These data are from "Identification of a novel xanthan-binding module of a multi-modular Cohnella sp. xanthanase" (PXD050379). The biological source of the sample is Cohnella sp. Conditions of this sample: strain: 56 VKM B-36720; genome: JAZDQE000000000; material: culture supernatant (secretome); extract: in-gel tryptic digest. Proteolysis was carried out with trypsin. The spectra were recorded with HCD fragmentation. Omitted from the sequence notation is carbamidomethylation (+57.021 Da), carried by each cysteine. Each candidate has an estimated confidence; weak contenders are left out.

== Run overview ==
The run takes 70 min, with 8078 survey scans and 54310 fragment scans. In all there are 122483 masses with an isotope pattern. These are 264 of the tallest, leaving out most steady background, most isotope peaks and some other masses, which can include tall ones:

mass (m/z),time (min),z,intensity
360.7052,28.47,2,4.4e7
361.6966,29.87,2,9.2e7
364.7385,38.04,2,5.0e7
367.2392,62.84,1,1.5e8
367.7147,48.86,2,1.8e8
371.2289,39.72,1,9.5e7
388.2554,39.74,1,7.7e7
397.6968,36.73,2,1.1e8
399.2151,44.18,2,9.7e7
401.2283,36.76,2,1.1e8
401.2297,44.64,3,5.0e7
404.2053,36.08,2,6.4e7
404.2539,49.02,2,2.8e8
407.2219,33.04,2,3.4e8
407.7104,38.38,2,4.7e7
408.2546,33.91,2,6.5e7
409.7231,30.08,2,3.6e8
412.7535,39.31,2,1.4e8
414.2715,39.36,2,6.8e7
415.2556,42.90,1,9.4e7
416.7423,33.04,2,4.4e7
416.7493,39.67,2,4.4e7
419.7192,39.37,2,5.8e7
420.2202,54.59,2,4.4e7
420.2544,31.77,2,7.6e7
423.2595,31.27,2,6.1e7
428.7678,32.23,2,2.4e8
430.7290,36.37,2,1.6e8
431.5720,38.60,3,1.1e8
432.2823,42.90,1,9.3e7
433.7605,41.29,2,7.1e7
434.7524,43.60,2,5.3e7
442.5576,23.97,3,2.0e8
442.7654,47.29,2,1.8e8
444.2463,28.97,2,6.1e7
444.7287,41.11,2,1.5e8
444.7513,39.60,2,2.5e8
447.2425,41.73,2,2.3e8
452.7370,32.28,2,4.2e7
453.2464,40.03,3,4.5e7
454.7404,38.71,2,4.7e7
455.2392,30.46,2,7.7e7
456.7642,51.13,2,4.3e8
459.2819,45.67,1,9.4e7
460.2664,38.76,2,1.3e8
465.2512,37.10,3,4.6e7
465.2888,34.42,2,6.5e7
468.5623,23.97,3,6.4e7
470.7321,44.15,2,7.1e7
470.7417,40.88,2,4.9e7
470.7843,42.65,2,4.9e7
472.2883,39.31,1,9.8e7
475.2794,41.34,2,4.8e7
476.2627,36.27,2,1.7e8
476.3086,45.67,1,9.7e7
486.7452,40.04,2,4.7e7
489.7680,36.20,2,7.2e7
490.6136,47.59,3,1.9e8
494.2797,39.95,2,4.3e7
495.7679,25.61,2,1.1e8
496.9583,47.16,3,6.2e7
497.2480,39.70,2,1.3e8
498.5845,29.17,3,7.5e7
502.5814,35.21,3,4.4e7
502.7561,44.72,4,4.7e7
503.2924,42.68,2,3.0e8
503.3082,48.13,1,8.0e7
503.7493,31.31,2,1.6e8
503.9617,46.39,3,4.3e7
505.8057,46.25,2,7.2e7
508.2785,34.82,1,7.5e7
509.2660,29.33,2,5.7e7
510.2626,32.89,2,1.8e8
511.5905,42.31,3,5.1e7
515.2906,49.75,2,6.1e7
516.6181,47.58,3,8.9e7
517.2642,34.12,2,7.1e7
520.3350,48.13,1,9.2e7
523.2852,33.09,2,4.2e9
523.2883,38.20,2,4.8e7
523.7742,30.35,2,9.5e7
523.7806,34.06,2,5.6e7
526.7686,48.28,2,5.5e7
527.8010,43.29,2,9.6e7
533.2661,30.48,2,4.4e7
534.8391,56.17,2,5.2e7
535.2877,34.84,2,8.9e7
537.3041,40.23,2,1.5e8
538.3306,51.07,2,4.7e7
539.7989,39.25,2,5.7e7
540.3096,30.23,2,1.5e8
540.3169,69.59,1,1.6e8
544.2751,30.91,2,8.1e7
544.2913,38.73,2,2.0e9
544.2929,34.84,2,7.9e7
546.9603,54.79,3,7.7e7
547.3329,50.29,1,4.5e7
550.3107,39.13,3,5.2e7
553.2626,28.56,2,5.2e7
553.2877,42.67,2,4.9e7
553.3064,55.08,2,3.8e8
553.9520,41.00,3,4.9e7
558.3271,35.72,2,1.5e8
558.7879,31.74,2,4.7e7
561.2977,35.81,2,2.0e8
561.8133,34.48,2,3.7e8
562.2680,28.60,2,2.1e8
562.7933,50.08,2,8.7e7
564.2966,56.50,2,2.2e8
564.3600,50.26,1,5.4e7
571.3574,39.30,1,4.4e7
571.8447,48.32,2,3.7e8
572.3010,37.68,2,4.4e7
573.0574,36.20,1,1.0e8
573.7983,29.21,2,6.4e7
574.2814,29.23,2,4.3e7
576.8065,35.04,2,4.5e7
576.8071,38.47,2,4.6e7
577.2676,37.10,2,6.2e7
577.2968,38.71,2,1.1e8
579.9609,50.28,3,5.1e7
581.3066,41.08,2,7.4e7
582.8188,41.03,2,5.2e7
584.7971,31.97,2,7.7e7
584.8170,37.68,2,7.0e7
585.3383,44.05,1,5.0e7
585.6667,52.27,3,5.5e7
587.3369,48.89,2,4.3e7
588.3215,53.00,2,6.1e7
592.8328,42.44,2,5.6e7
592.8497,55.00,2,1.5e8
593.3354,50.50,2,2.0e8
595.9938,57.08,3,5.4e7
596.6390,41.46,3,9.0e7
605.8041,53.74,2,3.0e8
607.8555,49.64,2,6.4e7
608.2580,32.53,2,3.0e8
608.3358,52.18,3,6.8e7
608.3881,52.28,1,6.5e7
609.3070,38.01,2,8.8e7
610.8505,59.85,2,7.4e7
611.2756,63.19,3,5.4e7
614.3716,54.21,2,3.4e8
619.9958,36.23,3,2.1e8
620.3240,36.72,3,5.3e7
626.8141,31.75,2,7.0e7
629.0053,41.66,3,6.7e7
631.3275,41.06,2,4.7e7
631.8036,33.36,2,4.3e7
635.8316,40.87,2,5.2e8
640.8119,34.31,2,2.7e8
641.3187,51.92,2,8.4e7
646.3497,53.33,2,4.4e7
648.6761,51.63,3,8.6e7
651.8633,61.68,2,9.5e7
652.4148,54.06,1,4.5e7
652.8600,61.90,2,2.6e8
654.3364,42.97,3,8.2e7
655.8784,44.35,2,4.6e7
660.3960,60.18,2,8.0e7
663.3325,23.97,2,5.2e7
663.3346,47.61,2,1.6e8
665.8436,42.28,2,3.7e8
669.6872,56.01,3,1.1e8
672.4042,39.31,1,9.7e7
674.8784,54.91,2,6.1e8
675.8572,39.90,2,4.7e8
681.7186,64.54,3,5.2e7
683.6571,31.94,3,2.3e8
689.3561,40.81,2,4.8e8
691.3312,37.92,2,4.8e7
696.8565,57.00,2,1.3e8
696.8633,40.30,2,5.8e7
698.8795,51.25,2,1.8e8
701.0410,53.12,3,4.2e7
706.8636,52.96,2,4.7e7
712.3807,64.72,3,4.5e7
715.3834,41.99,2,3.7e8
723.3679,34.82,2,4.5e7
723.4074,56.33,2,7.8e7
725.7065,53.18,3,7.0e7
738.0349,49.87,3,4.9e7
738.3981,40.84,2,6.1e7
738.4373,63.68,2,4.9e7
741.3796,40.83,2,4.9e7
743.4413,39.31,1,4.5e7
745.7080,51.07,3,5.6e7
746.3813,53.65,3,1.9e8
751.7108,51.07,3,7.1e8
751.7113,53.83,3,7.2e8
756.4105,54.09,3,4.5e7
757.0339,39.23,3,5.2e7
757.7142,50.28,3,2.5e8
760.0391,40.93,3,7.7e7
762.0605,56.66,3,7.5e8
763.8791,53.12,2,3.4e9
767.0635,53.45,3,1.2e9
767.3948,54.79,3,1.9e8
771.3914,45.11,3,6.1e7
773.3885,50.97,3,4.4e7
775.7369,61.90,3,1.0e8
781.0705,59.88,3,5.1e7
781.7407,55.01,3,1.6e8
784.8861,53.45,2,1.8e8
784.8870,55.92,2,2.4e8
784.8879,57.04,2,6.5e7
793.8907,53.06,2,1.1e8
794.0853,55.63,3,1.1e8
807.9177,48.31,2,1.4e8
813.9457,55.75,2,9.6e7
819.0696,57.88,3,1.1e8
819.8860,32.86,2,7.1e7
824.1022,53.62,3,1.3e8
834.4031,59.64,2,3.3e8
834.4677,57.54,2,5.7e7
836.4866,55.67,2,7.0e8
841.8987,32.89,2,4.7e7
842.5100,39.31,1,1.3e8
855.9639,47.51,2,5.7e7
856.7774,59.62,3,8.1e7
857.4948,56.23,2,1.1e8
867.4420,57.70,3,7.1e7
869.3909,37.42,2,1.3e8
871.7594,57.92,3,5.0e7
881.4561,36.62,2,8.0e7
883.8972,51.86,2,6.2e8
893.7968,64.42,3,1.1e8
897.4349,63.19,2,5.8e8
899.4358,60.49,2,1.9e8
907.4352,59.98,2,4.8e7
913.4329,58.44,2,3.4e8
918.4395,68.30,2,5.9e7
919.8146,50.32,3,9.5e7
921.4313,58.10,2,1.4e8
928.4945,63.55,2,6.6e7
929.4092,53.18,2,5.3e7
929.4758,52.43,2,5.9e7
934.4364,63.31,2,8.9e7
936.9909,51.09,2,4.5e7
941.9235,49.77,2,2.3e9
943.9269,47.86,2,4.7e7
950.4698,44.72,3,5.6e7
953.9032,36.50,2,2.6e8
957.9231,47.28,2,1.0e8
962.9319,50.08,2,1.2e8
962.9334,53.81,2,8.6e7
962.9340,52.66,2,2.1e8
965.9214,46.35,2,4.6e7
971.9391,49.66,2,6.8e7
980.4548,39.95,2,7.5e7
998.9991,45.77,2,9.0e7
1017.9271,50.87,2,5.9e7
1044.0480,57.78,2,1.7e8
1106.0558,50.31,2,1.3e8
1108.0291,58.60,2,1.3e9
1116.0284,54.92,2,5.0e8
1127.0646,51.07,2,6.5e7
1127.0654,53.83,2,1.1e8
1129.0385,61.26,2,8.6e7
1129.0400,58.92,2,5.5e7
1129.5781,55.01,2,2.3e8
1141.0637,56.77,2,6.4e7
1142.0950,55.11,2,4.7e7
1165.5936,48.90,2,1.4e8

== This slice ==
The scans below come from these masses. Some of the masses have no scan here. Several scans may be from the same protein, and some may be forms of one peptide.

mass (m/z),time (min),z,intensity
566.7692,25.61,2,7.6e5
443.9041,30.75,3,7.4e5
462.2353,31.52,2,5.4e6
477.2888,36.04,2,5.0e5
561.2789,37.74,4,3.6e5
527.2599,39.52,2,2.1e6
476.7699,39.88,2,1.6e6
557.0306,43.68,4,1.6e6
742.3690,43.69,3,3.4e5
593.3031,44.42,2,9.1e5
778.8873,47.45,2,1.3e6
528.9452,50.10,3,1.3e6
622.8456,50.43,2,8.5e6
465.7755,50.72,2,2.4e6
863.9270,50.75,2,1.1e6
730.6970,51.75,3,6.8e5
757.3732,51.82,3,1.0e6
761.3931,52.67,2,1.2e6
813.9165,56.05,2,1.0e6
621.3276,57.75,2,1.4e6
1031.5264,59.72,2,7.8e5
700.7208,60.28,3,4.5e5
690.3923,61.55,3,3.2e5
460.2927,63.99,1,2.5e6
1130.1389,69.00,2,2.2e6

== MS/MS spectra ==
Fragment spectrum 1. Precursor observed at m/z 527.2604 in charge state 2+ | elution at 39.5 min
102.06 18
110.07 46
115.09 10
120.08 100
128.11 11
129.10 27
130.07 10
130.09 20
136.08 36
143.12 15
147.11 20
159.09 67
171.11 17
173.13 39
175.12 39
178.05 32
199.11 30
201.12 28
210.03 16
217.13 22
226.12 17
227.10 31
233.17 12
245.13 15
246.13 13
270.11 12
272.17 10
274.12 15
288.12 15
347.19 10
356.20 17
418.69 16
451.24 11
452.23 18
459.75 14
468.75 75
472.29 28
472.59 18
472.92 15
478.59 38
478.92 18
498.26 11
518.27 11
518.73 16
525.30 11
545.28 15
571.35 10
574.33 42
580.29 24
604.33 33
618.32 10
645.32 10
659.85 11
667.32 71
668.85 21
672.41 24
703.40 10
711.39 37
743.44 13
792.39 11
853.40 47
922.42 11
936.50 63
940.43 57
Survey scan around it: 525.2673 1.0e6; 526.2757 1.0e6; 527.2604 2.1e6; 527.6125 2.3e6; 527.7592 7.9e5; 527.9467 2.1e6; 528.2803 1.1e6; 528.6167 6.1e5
Best hit: ISWSQYNR, probability 99%
From: Alpha-mannosidase (KB449_02775, A0ABT6TBB3, Cohnella hashimotonis)
Identified fragments:
136.08 → immonium Y
159.09 → immonium W
173.13 → a2
175.12 → y1
201.12 → b2
418.69 → y6-NH3++
452.23 → y3
580.29 → y4
667.32 → y5
853.40 → y6
922.42 → y7-H2O
940.43 → y7

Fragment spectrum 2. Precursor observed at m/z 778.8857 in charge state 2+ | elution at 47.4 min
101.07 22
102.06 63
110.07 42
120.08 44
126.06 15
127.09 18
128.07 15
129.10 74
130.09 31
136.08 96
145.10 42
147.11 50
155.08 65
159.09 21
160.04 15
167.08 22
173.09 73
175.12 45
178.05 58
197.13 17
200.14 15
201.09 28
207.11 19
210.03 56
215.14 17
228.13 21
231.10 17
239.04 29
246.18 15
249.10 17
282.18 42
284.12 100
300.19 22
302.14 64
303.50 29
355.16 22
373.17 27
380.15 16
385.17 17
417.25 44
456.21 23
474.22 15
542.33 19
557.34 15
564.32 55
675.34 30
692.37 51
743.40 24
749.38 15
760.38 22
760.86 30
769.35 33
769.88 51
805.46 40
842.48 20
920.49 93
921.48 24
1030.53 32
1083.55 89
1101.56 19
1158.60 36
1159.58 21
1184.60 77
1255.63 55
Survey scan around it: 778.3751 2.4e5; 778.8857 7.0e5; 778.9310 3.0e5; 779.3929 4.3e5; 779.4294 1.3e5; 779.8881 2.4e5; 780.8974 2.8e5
Best hit: ATEATYDIQFGNVK, probability 99%
From: Alpha-mannosidase (KB449_02775, A0ABT6TBB3, Cohnella hashimotonis)
Identified fragments:
101.07 → immonium Q
102.06 → immonium E
120.08 → immonium F
129.10 → y1-H2O
130.09 → y1-NH3
136.08 → immonium Y
145.10 → a2
147.11 → y1
155.08 → b2-H2O
173.09 → b2
201.09 → internal-EA
231.10 → internal-TE
246.18 → y2
284.12 → b3-H2O
302.14 → b3
355.16 → b4-H2O
373.17 → b4
380.15 → internal-TYD
417.25 → y4
456.21 → b5-H2O
474.22 → b5
564.32 → y5
675.34 → y6-NH3
692.37 → y6
769.88 → precursor-H2O++
805.46 → y7
920.49 → y8
1083.55 → y9
1184.60 → y10
1255.63 → y11
Looks chimeric with: VSIVGAGMVSNPGVAAK (2+, m/z 778.93): b3 300.19, y6 542.33, y8 743.40, y9 842.48, y13 1158.60

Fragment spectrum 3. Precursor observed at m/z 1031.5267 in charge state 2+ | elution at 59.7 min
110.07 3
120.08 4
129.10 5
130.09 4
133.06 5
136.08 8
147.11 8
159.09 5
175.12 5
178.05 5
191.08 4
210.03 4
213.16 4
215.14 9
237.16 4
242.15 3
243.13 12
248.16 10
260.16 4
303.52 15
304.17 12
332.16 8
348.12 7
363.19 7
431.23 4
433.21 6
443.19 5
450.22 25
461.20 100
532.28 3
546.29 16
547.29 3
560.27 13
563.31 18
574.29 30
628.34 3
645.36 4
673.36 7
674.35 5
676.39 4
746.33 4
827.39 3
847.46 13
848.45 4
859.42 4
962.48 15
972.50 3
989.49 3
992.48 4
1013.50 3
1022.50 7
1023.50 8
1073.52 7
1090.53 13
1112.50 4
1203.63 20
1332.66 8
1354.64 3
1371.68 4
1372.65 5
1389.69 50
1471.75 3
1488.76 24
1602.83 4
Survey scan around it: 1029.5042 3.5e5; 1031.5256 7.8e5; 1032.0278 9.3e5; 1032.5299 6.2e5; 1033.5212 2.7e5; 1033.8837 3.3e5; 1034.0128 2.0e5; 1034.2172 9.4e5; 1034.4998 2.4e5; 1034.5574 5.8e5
Best hit: IEW[Dioxidation]IVGELQDGNILSDTK, probability 90%
From: Fe-S cluster assembly protein SufD (sufD, A0ABT6TEN9, Cohnella hashimotonis)
Identified fragments:
129.10 → y1-H2O
130.09 → y1-NH3
147.11 → y1
159.09 → immonium W
213.16 → internal-IV
215.14 → a2
242.15 → internal-LQ
243.13 → b2
248.16 → y2
304.17 → internal-W[Dioxidation]I-CO
332.16 → internal-W[Dioxidation]I
348.12 → internal-EW[Dioxidation]
363.19 → y3
431.23 → internal-W[Dioxidation]IV
433.21 → a3
443.19 → b3-H2O
450.22 → y4
461.20 → b3
546.29 → a4
560.27 → internal-EW[Dioxidation]IV
563.31 → y5
574.29 → b4
645.36 → a5
673.36 → b5
676.39 → y6
847.46 → y8
859.42 → b7
962.48 → y9
1073.52 → y10-NH3
1090.53 → y10
1203.63 → y11
1332.66 → y12
1371.68 → y13-H2O
1372.65 → y13-NH3
1389.69 → y13
1488.76 → y14

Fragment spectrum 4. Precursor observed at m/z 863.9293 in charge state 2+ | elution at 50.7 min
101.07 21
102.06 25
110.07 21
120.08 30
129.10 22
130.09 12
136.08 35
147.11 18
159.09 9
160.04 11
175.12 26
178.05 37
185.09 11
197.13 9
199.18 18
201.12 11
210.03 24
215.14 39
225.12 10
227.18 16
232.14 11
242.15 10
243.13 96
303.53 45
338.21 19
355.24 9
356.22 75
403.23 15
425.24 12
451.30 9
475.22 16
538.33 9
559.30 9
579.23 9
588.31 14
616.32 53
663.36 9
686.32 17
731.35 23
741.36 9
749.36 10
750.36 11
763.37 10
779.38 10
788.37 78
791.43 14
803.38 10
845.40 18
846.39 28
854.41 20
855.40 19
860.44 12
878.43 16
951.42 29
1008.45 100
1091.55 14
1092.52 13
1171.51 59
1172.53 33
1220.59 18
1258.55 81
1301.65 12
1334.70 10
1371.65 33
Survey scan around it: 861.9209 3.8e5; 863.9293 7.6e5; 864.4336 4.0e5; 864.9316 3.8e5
Best hit: ELLLSYGYGDGGGGVNR, probability 99%
From: Alpha-mannosidase (KB449_02775, A0ABT6TBB3, Cohnella hashimotonis)
Identified fragments:
102.06 → a1
136.08 → immonium Y
175.12 → y1
199.18 → internal-LL-CO
201.12 → internal-LS
215.14 → a2
225.12 → b2-H2O
227.18 → internal-LL
243.13 → b2
338.21 → b3-H2O
356.22 → b3
451.30 → b4-H2O
559.30 → y6
616.32 → y7
686.32 → y14++
731.35 → y8
788.37 → y9
855.40 → precursor-NH3++
951.42 → y10
1008.45 → y11
1171.51 → y12
1258.55 → y13
1371.65 → y14

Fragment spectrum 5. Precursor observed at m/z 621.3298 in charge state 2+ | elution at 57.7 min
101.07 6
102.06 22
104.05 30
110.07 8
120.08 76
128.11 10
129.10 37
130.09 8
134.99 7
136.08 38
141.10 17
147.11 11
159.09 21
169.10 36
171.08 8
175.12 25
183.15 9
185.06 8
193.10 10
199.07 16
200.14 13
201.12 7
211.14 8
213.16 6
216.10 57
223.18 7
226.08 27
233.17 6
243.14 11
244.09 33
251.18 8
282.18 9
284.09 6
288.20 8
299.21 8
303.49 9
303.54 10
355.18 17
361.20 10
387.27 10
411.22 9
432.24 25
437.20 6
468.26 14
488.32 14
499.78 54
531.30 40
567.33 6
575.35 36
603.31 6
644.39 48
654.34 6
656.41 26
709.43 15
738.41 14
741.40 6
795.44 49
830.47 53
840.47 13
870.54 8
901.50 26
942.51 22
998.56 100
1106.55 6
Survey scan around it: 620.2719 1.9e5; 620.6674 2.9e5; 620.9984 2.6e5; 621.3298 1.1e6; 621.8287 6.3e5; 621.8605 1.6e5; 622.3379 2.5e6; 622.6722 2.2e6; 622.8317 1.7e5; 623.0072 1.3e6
Best hit: NEPAWLVAWR, probability 99%
From: Fe-S cluster assembly protein SufD (sufD, A0ABT6TEN9, Cohnella hashimotonis)
Identified fragments:
102.06 → immonium E
141.10 → internal-PA-CO
159.09 → immonium W
169.10 → internal-PA
175.12 → y1
213.16 → internal-LV
216.10 → a2
226.08 → b2-H2O
244.09 → b2
355.18 → internal-PAW
361.20 → y2
432.24 → y3
468.26 → internal-PAWL
499.78 → y8++
531.30 → y4
567.33 → internal-PAWLV
644.39 → y5
830.47 → y6
901.50 → y7
998.56 → y8

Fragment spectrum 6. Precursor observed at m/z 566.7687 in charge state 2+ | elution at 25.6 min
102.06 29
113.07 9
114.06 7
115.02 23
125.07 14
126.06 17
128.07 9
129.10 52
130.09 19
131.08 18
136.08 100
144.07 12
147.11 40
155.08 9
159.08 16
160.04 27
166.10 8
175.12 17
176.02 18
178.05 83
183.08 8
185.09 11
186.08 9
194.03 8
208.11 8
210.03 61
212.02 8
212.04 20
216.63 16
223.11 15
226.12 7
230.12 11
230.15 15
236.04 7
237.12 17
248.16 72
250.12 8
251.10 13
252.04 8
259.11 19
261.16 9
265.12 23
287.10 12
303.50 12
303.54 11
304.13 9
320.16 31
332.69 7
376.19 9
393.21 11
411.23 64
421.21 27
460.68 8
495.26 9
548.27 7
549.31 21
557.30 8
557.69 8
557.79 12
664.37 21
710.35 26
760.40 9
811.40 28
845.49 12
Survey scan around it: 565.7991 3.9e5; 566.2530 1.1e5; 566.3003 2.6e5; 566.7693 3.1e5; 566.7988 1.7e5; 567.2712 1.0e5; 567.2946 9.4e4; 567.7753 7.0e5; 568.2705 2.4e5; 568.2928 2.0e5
Best hit: GTYTSQAYNK, probability 99%
From: Alpha-mannosidase (KB449_02775, A0ABT6TBB3, Cohnella hashimotonis)
Identified fragments:
129.10 → y1-H2O
130.09 → y1-NH3
131.08 → a2
136.08 → immonium Y
147.11 → y1
159.08 → b2
261.16 → y2
304.13 → b3-H2O
495.26 → y4
710.35 → y6
811.40 → y7

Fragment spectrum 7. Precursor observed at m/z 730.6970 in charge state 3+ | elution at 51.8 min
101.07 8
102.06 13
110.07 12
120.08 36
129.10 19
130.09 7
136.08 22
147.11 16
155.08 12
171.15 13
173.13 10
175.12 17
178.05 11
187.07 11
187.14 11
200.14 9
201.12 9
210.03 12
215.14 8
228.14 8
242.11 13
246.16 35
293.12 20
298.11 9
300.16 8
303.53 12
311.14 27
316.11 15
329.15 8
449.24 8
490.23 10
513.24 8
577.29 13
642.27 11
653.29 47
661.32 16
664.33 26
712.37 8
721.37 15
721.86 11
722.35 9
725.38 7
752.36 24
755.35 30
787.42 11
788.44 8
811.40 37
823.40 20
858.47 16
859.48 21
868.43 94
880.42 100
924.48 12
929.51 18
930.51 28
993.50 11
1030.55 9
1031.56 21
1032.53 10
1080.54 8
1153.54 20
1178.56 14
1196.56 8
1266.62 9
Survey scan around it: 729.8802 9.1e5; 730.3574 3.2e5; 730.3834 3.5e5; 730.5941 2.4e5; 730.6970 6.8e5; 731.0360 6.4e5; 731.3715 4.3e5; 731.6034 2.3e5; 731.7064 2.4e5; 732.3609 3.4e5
Best hit: NQFHDIIPGSSIGAVYEDAR as its M+1 isotope, probability 99%
From: Alpha-mannosidase (KB449_02775, A0ABT6TBB3, Cohnella hashimotonis)
Identified fragments:
101.07 → immonium Q
102.06 → immonium E
110.07 → immonium H
120.08 → immonium F
136.08 → immonium Y
155.08 → internal-PG
173.13 → internal-SI-CO
175.12 → y1
187.07 → internal-DA
201.12 → internal-SI
228.14 → internal-GAV
242.11 → internal-PGS
246.16 → y2
298.11 → internal-EDA-H2O
316.11 → internal-EDA
329.15 → internal-PGSS
490.23 → y4
642.27 → b5
653.29 → y5
661.32 → y13++
752.36 → y6
755.35 → b6
823.40 → y7
868.43 → b7
880.42 → y8
993.50 → y9
1080.54 → y10
1178.56 → b11-H2O
1196.56 → b11

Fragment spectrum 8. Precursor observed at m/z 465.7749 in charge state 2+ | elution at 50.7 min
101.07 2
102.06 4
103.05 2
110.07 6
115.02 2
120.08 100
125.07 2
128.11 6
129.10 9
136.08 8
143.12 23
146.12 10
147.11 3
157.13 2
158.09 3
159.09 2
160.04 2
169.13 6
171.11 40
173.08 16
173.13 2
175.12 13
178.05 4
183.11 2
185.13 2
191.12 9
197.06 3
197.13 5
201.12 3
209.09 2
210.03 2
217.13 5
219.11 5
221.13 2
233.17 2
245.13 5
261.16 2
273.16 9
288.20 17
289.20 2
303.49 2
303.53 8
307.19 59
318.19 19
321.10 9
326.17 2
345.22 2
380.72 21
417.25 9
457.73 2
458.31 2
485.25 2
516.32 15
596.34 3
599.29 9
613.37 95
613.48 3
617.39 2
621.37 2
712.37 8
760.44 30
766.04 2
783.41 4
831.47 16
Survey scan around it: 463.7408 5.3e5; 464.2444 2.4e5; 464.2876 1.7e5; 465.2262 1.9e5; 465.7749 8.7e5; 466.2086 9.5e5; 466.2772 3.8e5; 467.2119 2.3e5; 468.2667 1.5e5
Best hit: VAFPVEIR, probability 99%
From: Alpha-mannosidase (KB449_02775, A0ABT6TBB3, Cohnella hashimotonis)
Identified fragments:
102.06 → immonium E
120.08 → immonium F
143.12 → a2
158.09 → y1-NH3
169.13 → internal-PV-CO
171.11 → b2
175.12 → y1
191.12 → internal-AF-CO
197.13 → internal-PV
217.13 → internal-FP-CO
219.11 → internal-AF
245.13 → internal-FP
288.20 → y2
307.19 → y5++
326.17 → internal-PVE
380.72 → y6++
417.25 → y3
516.32 → y4
596.34 → y5-NH3
613.37 → y5
760.44 → y6
831.47 → y7

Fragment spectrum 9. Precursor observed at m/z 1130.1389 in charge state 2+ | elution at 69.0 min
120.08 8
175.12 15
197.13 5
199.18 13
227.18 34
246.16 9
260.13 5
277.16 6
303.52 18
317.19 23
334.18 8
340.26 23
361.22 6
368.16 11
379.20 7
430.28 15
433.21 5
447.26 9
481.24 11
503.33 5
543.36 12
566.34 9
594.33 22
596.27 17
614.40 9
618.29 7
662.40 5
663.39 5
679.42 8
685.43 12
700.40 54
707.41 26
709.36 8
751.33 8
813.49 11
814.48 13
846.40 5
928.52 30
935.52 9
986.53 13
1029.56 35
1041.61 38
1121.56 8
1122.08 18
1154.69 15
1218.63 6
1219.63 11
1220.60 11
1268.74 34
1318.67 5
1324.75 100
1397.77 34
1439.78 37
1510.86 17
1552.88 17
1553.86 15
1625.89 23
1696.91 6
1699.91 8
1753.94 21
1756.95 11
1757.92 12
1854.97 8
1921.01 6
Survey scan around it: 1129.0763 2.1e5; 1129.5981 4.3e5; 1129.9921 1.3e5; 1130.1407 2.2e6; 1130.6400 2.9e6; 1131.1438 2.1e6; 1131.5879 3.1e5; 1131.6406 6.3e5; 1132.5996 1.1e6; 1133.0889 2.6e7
Best hit: LIIYGFLDPVVSEIPLESVR, probability 99%
From: Fe-S cluster assembly protein SufD (sufD, A0ABT6TEN9, Cohnella hashimotonis)
Identified fragments:
120.08 → immonium F
175.12 → y1
197.13 → internal-PV
199.18 → a2
227.18 → b2
277.16 → internal-IY
334.18 → internal-IYG
340.26 → b3
361.22 → y3
368.16 → internal-YGF
433.21 → internal-GFLD
447.26 → internal-IIYG
503.33 → b4
679.42 → a6
700.40 → y6
707.41 → b6
813.49 → y7
935.52 → b8
1029.56 → y9
1324.75 → y12
1439.78 → y13
1552.88 → y14
1699.91 → y15
1756.95 → y16
Looks chimeric with: TTGFTGADLENLLNEAALLAAR (2+, m/z 1131.09): y2 246.16, b3 260.13, y3 317.19, y4 430.28, y6 614.40, y7 685.43, b8 751.33, y8 814.48, y9 928.52, y10 1041.61, y11 1154.69, y12 1268.74, y13 1397.77, y14 1510.86, y15 1625.89, y17 1753.94

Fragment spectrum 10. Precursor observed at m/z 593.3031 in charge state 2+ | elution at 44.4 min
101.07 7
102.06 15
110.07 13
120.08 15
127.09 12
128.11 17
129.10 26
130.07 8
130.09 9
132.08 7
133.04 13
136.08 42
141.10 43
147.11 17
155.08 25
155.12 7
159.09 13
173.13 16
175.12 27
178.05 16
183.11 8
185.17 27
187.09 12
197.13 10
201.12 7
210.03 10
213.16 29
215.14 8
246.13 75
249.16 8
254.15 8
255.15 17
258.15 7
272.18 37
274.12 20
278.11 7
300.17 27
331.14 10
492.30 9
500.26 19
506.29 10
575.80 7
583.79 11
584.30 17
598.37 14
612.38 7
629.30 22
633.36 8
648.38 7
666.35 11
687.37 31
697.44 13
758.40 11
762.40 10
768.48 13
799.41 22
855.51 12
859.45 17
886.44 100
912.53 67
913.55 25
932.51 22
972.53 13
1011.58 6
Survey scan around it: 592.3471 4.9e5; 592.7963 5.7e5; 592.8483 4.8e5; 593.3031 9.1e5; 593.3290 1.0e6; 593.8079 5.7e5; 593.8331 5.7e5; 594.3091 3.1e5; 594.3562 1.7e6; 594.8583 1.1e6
Best hit: LWSGLEGGGGPR, probability 90%
From: Alpha-mannosidase (KB449_02775, A0ABT6TBB3, Cohnella hashimotonis)
Identified fragments:
102.06 → immonium E
159.09 → immonium W
175.12 → y1
255.15 → y2-NH3
258.15 → internal-SGL
272.18 → y2
300.17 → b2
331.14 → internal-WSG
500.26 → y6
584.30 → precursor-H2O++
629.30 → y7
799.41 → y9
886.44 → y10

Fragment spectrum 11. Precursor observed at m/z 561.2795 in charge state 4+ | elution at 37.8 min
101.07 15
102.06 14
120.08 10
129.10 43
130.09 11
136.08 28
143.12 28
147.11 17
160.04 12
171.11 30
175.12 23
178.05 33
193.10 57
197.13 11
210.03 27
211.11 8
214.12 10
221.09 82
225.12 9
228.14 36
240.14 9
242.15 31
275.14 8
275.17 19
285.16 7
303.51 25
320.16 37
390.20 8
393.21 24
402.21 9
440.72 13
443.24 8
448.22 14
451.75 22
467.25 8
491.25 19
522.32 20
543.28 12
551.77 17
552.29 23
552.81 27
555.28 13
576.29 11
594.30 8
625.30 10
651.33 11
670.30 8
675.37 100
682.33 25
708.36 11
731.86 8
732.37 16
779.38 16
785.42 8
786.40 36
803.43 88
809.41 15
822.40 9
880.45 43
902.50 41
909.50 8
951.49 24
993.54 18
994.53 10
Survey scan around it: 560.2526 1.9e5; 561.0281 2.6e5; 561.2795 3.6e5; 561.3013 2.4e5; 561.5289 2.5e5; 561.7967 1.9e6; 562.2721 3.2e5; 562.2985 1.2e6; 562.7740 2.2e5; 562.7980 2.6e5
Best hit: AGHAASVGQVNAEQVHYLM[Oxidation]SR as its M+1 isotope, probability 85%; something unlisted, probability 15%
From: Fe-S cluster assembly protein SufD (sufD, A0ABT6TEN9, Cohnella hashimotonis)
Identified fragments:
101.07 → a2
102.06 → immonium E
136.08 → immonium Y
175.12 → y1
390.20 → b9++
576.29 → b7-H2O
594.30 → b7
625.30 → y10++
651.33 → b8
682.33 → y11++
731.86 → y12++
732.37 → y12++ isotope
779.38 → b9
822.40 → y6

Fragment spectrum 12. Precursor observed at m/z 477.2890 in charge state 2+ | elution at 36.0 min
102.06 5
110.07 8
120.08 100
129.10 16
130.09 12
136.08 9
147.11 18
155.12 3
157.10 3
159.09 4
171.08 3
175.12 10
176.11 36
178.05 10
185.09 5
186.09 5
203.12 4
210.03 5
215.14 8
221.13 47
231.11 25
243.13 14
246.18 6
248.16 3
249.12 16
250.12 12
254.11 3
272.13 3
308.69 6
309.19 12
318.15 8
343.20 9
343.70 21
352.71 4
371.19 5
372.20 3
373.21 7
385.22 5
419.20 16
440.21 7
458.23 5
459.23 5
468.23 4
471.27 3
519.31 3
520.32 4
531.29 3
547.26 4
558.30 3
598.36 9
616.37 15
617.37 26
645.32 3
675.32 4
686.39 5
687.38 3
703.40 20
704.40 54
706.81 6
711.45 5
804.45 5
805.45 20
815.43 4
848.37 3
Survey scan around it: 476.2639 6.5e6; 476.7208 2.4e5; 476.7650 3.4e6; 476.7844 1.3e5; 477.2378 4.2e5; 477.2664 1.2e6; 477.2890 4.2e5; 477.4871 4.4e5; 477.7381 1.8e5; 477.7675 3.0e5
Best hit: LELPKPEK, probability 90%
From: Fe-S cluster assembly protein SufD (sufD, A0ABT6TEN9, Cohnella hashimotonis)
Identified fragments:
102.06 → immonium E
129.10 → y1-H2O
130.09 → y1-NH3
147.11 → y1
215.14 → a2
243.13 → b2
373.21 → y3
598.36 → y5
711.45 → y6

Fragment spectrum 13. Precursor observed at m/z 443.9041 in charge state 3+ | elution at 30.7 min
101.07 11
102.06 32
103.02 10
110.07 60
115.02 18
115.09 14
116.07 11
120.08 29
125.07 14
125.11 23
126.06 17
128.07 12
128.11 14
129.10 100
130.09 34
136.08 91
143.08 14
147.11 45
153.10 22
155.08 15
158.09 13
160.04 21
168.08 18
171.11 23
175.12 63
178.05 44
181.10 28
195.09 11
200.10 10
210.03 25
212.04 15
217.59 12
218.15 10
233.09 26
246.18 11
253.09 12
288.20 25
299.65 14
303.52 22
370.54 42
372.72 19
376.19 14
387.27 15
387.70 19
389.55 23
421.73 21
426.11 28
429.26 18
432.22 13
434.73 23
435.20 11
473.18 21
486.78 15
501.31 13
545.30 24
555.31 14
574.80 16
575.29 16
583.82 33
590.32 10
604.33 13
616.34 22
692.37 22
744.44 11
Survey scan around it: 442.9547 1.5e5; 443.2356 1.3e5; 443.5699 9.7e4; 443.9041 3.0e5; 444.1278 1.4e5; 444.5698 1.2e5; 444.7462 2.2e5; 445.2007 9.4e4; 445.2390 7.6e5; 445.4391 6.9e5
Best hit: YGHDIKDNVIR, probability 99%
From: Alpha-mannosidase (KB449_02775, A0ABT6TBB3, Cohnella hashimotonis)
Identified fragments:
110.07 → immonium H
136.08 → immonium Y
158.09 → y1-NH3
175.12 → y1
288.20 → y2
370.54 → y9+++
372.72 → y6++
387.27 → y3
389.55 → y10+++
429.26 → y7++
473.18 → b4
486.78 → y8++
501.31 → y4
555.31 → y9++
583.82 → y10++
616.34 → y5
744.44 → y6

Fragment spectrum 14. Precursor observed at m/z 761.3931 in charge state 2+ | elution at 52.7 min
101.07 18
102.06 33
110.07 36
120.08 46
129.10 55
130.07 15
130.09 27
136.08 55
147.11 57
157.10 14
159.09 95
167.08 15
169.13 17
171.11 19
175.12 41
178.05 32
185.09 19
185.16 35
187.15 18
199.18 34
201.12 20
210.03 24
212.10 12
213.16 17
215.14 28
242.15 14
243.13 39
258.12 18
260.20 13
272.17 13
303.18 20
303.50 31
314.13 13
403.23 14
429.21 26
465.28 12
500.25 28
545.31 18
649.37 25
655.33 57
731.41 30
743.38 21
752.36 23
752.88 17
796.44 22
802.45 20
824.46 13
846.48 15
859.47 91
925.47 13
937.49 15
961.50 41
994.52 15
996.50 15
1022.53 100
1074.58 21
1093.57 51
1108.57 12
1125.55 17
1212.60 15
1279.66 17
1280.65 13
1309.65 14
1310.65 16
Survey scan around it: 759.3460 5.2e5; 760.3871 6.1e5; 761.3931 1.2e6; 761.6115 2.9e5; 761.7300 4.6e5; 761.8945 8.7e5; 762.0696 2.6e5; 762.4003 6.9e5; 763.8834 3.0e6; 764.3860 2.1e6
Best hit: LEWAYGASVIEQR, probability 99%
From: Alpha-mannosidase (KB449_02775, A0ABT6TBB3, Cohnella hashimotonis)
Identified fragments:
101.07 → immonium Q
102.06 → immonium E
136.08 → immonium Y
159.09 → immonium W
175.12 → y1
215.14 → a2
243.13 → b2
303.18 → y2
429.21 → b3
500.25 → b4
545.31 → y4
731.41 → y6
752.88 → precursor-NH3++
802.45 → y7
859.47 → y8
1022.53 → y9
1093.57 → y10
1279.66 → y11
Looks chimeric with: VIPSEAEFPYTIR (2+, m/z 761.41): b2 213.16, y5 649.37, y6 796.44, y10 1212.60, y11 1309.65

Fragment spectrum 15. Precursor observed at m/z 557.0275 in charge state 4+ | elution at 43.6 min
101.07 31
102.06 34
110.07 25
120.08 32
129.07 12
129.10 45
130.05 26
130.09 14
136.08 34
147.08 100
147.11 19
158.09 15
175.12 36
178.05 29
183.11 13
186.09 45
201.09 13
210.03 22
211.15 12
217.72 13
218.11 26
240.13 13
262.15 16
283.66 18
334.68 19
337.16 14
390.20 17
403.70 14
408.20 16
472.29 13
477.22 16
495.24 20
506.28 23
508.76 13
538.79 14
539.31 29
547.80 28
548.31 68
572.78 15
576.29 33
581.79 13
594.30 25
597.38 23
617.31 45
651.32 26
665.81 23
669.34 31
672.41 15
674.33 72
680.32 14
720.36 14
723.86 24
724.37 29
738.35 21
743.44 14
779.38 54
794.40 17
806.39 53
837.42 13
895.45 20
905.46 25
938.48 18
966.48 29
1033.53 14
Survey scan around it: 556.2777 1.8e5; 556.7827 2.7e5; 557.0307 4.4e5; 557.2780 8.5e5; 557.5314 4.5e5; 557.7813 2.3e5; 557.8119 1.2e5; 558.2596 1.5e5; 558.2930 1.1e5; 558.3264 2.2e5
Best hit: AGHAASVGQVNAEQVHYLMSR, probability 99%
From: Fe-S cluster assembly protein SufD (sufD, A0ABT6TEN9, Cohnella hashimotonis)
Identified fragments:
101.07 → a2
102.06 → immonium E
110.07 → immonium H
129.07 → b2
136.08 → immonium Y
158.09 → y1-NH3
175.12 → y1
186.09 → internal-GQ
201.09 → internal-AE
262.15 → y2
337.16 → b4
390.20 → b9++
403.70 → y6++
408.20 → b5
477.22 → b6-H2O
495.24 → b6
506.28 → y4
508.76 → y8-NH3++
572.78 → y9-H2O++
576.29 → b7-H2O
581.79 → y9++
594.30 → b7
617.31 → y10++
651.32 → b8
665.81 → y11-NH3++
669.34 → y5
674.33 → y11++
723.86 → y12++
724.37 → y12++ isotope
779.38 → b9
806.39 → y6
905.46 → y7
1033.53 → y8

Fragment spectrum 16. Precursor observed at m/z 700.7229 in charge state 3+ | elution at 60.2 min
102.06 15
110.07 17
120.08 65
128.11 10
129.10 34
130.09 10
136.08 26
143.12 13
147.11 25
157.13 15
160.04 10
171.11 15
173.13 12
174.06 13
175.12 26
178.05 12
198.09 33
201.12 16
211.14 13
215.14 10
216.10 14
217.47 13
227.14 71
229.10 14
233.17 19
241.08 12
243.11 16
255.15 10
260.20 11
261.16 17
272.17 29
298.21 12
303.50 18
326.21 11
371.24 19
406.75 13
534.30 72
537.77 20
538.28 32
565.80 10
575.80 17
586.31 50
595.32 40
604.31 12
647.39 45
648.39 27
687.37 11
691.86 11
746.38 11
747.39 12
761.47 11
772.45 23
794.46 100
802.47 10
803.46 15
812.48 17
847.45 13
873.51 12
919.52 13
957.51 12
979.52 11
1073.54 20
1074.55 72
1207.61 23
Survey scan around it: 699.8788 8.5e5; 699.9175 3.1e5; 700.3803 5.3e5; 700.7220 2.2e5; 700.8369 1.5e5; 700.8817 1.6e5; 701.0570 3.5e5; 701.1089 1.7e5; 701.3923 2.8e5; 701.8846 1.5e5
Best hit: LAALHAALW[Dioxidation]NGGVFLYVPR, probability 85%; something unlisted, probability 15%
From: Fe-S cluster assembly protein SufD (sufD, A0ABT6TEN9, Cohnella hashimotonis)
Identified fragments:
110.07 → immonium H
120.08 → immonium F
136.08 → immonium Y
157.13 → a2
175.12 → y1
255.15 → y2-NH3
272.17 → y2
371.24 → y3
534.30 → y4
575.80 → b11++
595.32 → b12-H2O++
604.31 → b12++
647.39 → y5
648.39 → b7
761.47 → b8
794.46 → y6
1207.61 → b12

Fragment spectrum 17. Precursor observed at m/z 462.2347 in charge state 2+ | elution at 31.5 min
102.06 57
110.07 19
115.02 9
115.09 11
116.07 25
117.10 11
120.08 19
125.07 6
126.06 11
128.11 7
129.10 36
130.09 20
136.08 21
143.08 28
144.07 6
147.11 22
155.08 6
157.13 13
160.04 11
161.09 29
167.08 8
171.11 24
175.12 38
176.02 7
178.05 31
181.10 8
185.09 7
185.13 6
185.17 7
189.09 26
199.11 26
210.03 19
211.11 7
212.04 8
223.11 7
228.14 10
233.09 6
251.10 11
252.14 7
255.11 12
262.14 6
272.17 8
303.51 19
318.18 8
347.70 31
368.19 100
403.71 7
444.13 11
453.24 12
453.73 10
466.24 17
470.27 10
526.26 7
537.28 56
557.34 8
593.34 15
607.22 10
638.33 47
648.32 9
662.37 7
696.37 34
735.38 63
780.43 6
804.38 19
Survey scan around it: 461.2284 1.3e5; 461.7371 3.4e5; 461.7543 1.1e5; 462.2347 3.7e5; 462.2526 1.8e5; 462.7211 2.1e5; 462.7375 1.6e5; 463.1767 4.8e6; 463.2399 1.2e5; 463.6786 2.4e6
Best hit: STPTASFGR, probability 85%; something unlisted, probability 15%
From: Fe-S cluster assembly protein SufD (sufD, A0ABT6TEN9, Cohnella hashimotonis)
Identified fragments:
120.08 → immonium F
161.09 → a2
175.12 → y1
189.09 → b2
368.19 → y7++
466.24 → y4
537.28 → y5
638.33 → y6
735.38 → y7

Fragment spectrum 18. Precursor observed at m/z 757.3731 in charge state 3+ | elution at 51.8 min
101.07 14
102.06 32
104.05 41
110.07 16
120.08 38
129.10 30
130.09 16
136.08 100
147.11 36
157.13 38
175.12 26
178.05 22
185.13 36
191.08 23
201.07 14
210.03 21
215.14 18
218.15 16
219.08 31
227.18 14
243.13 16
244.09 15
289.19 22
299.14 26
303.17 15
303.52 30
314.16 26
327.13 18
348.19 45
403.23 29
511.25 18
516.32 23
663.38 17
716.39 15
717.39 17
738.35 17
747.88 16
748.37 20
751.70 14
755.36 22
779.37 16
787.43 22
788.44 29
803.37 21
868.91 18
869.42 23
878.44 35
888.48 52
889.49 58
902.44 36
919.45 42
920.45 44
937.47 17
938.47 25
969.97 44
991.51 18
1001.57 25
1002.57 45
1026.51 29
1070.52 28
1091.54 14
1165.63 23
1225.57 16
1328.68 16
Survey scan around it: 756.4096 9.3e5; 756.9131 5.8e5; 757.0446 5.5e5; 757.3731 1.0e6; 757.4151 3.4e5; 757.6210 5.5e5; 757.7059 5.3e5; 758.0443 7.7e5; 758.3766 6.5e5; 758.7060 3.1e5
Best hit: MSLTTGAVHFGLSTESDM[Oxidation]ITR, probability 90%
From: Fe-S cluster assembly protein SufD (sufD, A0ABT6TEN9, Cohnella hashimotonis)
Identified fragments:
102.06 → immonium E
104.05 → immonium M
110.07 → immonium H
120.08 → immonium F
175.12 → y1
191.08 → a2
201.07 → b2-H2O
219.08 → b2
314.16 → b3-H2O
738.35 → y6
751.70 → precursor-NH3+++
755.36 → y13++
868.91 → y16++
869.42 → y16++ isotope
919.45 → y17++
969.97 → y18++
1026.51 → y19++
1225.57 → y11

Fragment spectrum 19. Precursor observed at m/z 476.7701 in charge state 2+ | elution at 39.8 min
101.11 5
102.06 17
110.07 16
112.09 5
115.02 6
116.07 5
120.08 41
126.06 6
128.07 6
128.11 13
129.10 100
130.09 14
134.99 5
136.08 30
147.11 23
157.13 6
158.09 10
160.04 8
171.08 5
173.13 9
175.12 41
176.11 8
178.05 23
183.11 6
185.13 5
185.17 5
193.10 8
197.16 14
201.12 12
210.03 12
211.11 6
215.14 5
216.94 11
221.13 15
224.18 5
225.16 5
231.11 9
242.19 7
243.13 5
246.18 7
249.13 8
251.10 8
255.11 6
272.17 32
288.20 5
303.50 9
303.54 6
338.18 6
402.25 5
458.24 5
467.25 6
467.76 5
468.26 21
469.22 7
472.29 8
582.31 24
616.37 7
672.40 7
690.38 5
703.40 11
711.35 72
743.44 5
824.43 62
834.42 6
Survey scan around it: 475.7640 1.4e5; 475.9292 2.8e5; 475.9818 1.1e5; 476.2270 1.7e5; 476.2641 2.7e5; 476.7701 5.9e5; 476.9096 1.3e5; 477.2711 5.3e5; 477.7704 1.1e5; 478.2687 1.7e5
Best hit: KLELMYR, probability 98%
From: Alpha-mannosidase (KB449_02775, A0ABT6TBB3, Cohnella hashimotonis)
Identified fragments:
101.11 → a1
102.06 → immonium E
112.09 → immonium R-NH3
136.08 → immonium Y
158.09 → y1-NH3
175.12 → y1
224.18 → b2-H2O
225.16 → b2-NH3
242.19 → b2
338.18 → y2
467.76 → precursor-H2O++
468.26 → precursor-NH3++
469.22 → y3
582.31 → y4
711.35 → y5
824.43 → y6

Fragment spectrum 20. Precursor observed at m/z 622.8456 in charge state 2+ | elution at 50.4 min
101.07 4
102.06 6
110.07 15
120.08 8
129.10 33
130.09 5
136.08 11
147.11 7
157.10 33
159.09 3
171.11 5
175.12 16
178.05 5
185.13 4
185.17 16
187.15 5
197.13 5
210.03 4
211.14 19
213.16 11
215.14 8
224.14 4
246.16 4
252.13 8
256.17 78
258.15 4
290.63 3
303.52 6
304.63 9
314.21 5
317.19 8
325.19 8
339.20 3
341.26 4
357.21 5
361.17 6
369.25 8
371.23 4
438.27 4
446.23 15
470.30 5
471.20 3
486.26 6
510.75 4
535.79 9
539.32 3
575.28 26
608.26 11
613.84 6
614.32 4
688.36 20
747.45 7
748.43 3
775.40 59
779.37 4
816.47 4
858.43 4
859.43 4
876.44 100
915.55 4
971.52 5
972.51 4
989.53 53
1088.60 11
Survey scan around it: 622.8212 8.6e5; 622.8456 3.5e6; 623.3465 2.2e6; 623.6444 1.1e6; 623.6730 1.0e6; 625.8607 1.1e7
Best hit: GVVLTSLEEAAR, probability 99%
From: Fe-S cluster assembly protein SufD (sufD, A0ABT6TEN9, Cohnella hashimotonis)
Identified fragments:
102.06 → immonium E
129.10 → a2
157.10 → b2
175.12 → y1
185.17 → internal-VL-CO
187.15 → internal-LT-CO
197.13 → internal-LT-H2O
213.16 → internal-VL
215.14 → internal-LT
246.16 → y2
256.17 → b3
314.21 → internal-VLT
317.19 → y3
341.26 → a4
369.25 → b4
446.23 → y4
470.30 → b5
486.26 → y9-H2O++
535.79 → y10-H2O++
539.32 → b6-H2O
575.28 → y5
613.84 → precursor-H2O++
688.36 → y6
775.40 → y7
858.43 → y8-H2O
859.43 → y8-NH3
876.44 → y8
971.52 → y9-H2O
989.53 → y9
1088.60 → y10

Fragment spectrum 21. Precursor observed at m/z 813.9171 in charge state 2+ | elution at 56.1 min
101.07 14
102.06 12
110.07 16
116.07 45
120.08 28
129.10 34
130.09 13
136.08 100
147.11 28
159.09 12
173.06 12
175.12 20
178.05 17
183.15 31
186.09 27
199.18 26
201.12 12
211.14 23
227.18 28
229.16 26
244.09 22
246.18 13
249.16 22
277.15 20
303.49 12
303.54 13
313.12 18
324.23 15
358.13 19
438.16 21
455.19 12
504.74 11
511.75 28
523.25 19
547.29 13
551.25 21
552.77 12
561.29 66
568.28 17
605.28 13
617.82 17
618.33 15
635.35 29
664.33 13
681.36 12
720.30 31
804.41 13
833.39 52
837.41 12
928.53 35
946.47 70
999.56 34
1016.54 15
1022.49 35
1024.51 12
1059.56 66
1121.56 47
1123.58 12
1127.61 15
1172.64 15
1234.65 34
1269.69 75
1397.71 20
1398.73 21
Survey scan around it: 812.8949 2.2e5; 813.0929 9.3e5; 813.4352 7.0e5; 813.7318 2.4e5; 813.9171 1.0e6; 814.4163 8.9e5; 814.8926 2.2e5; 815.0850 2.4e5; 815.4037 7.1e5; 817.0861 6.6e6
Best hit: GDANPILLIDEDDVK, probability 99%
From: Fe-S cluster assembly protein SufD (sufD, A0ABT6TEN9, Cohnella hashimotonis)
Identified fragments:
102.06 → immonium E
129.10 → y1-H2O
130.09 → y1-NH3
147.11 → y1
173.06 → b2
229.16 → y2-NH3
244.09 → b3
246.18 → y2
324.23 → internal-PIL
358.13 → b4
438.16 → b5-NH3
455.19 → b5
551.25 → b6-NH3
568.28 → b6
605.28 → y5
635.35 → y11++
664.33 → b7-NH3
681.36 → b7
720.30 → y6
833.39 → y7
946.47 → y8
1059.56 → y9
1172.64 → y10
1269.69 → y11

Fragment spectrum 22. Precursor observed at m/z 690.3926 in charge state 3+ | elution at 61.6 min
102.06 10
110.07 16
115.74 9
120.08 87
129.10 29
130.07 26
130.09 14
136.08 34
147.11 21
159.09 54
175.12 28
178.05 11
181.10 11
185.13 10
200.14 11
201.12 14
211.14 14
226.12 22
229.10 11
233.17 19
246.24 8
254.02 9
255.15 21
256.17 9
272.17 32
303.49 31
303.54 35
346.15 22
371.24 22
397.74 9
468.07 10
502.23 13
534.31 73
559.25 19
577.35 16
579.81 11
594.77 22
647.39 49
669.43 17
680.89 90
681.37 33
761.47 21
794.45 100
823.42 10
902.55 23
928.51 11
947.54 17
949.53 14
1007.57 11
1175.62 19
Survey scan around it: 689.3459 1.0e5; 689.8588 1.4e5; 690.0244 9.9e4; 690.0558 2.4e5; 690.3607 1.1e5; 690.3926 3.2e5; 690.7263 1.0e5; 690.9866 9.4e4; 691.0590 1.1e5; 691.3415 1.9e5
Best hit: LAALHAALWNGGVFLYVPR as its M+1 isotope, probability 95%
From: Fe-S cluster assembly protein SufD (sufD, A0ABT6TEN9, Cohnella hashimotonis)
Identified fragments:
110.07 → immonium H
120.08 → immonium F
136.08 → immonium Y
159.09 → immonium W
175.12 → y1
185.13 → b2
255.15 → y2-NH3
256.17 → b3
272.17 → y2
371.24 → y3
397.74 → y6++
534.31 → y4
577.35 → b6
579.81 → b12-NH3++
647.39 → y5
761.47 → b8
794.45 → y6
947.54 → b9
1007.57 → y9
1175.62 → b12

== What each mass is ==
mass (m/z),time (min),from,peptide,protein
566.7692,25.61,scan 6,GTYTSQAYNK,Alpha-mannosidase (A0ABT6TBB3)
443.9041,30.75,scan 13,YGHDIKDNVIR,Alpha-mannosidase (A0ABT6TBB3)
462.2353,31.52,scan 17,STPTASFGR,sufD
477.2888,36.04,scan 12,LELPKPEK,sufD
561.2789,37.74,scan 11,AGHAASVGQVNAEQVHYLM[Oxidation]SR as its M+1 isotope,sufD
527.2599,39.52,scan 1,ISWSQYNR,Alpha-mannosidase (A0ABT6TBB3)
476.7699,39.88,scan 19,KLELMYR,Alpha-mannosidase (A0ABT6TBB3)
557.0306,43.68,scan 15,AGHAASVGQVNAEQVHYLMSR,sufD
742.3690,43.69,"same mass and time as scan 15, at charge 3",AGHAASVGQVNAEQVHYLMSR,sufD
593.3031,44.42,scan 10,LWSGLEGGGGPR,Alpha-mannosidase (A0ABT6TBB3)
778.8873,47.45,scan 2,ATEATYDIQFGNVK,Alpha-mannosidase (A0ABT6TBB3)
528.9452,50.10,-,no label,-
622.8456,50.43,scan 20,GVVLTSLEEAAR,sufD
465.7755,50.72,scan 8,VAFPVEIR,Alpha-mannosidase (A0ABT6TBB3)
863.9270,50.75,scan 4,ELLLSYGYGDGGGGVNR,Alpha-mannosidase (A0ABT6TBB3)
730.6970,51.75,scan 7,NQFHDIIPGSSIGAVYEDAR as its M+1 isotope,Alpha-mannosidase (A0ABT6TBB3)
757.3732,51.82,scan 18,MSLTTGAVHFGLSTESDM[Oxidation]ITR,sufD
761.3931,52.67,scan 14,LEWAYGASVIEQR,Alpha-mannosidase (A0ABT6TBB3)
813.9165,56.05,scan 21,GDANPILLIDEDDVK,sufD
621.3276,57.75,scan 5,NEPAWLVAWR,sufD
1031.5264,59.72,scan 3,IEW[Dioxidation]IVGELQDGNILSDTK,sufD
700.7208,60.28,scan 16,LAALHAALW[Dioxidation]NGGVFLYVPR,sufD
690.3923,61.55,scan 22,LAALHAALWNGGVFLYVPR as its M+1 isotope,sufD
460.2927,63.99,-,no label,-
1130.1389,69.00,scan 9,LIIYGFLDPVVSEIPLESVR,sufD

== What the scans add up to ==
- Scans 1, 2, 4, 6, 7, 8, 10, 13, 14 and 19: 10 peptides of Alpha-mannosidase (KB449_02775, A0ABT6TBB3, Cohnella hashimotonis). These scans cover residues 138-149, 385-392, 452-468, 523-532, 537-543, 577-596, 793-805, 832-853 and 892-902 of its 1048 residues.
- Scans 3, 5, 9, 11, 12, 15, 16, 17, 18, 20, 21 and 22: 10 peptides of Fe-S cluster assembly protein SufD (sufD, A0ABT6TEN9, Cohnella hashimotonis). These scans cover residues 2-10, 21-30, 40-47, 110-121, 142-160, 254-271, 295-315, 356-391 and 401-420 of its 432 residues.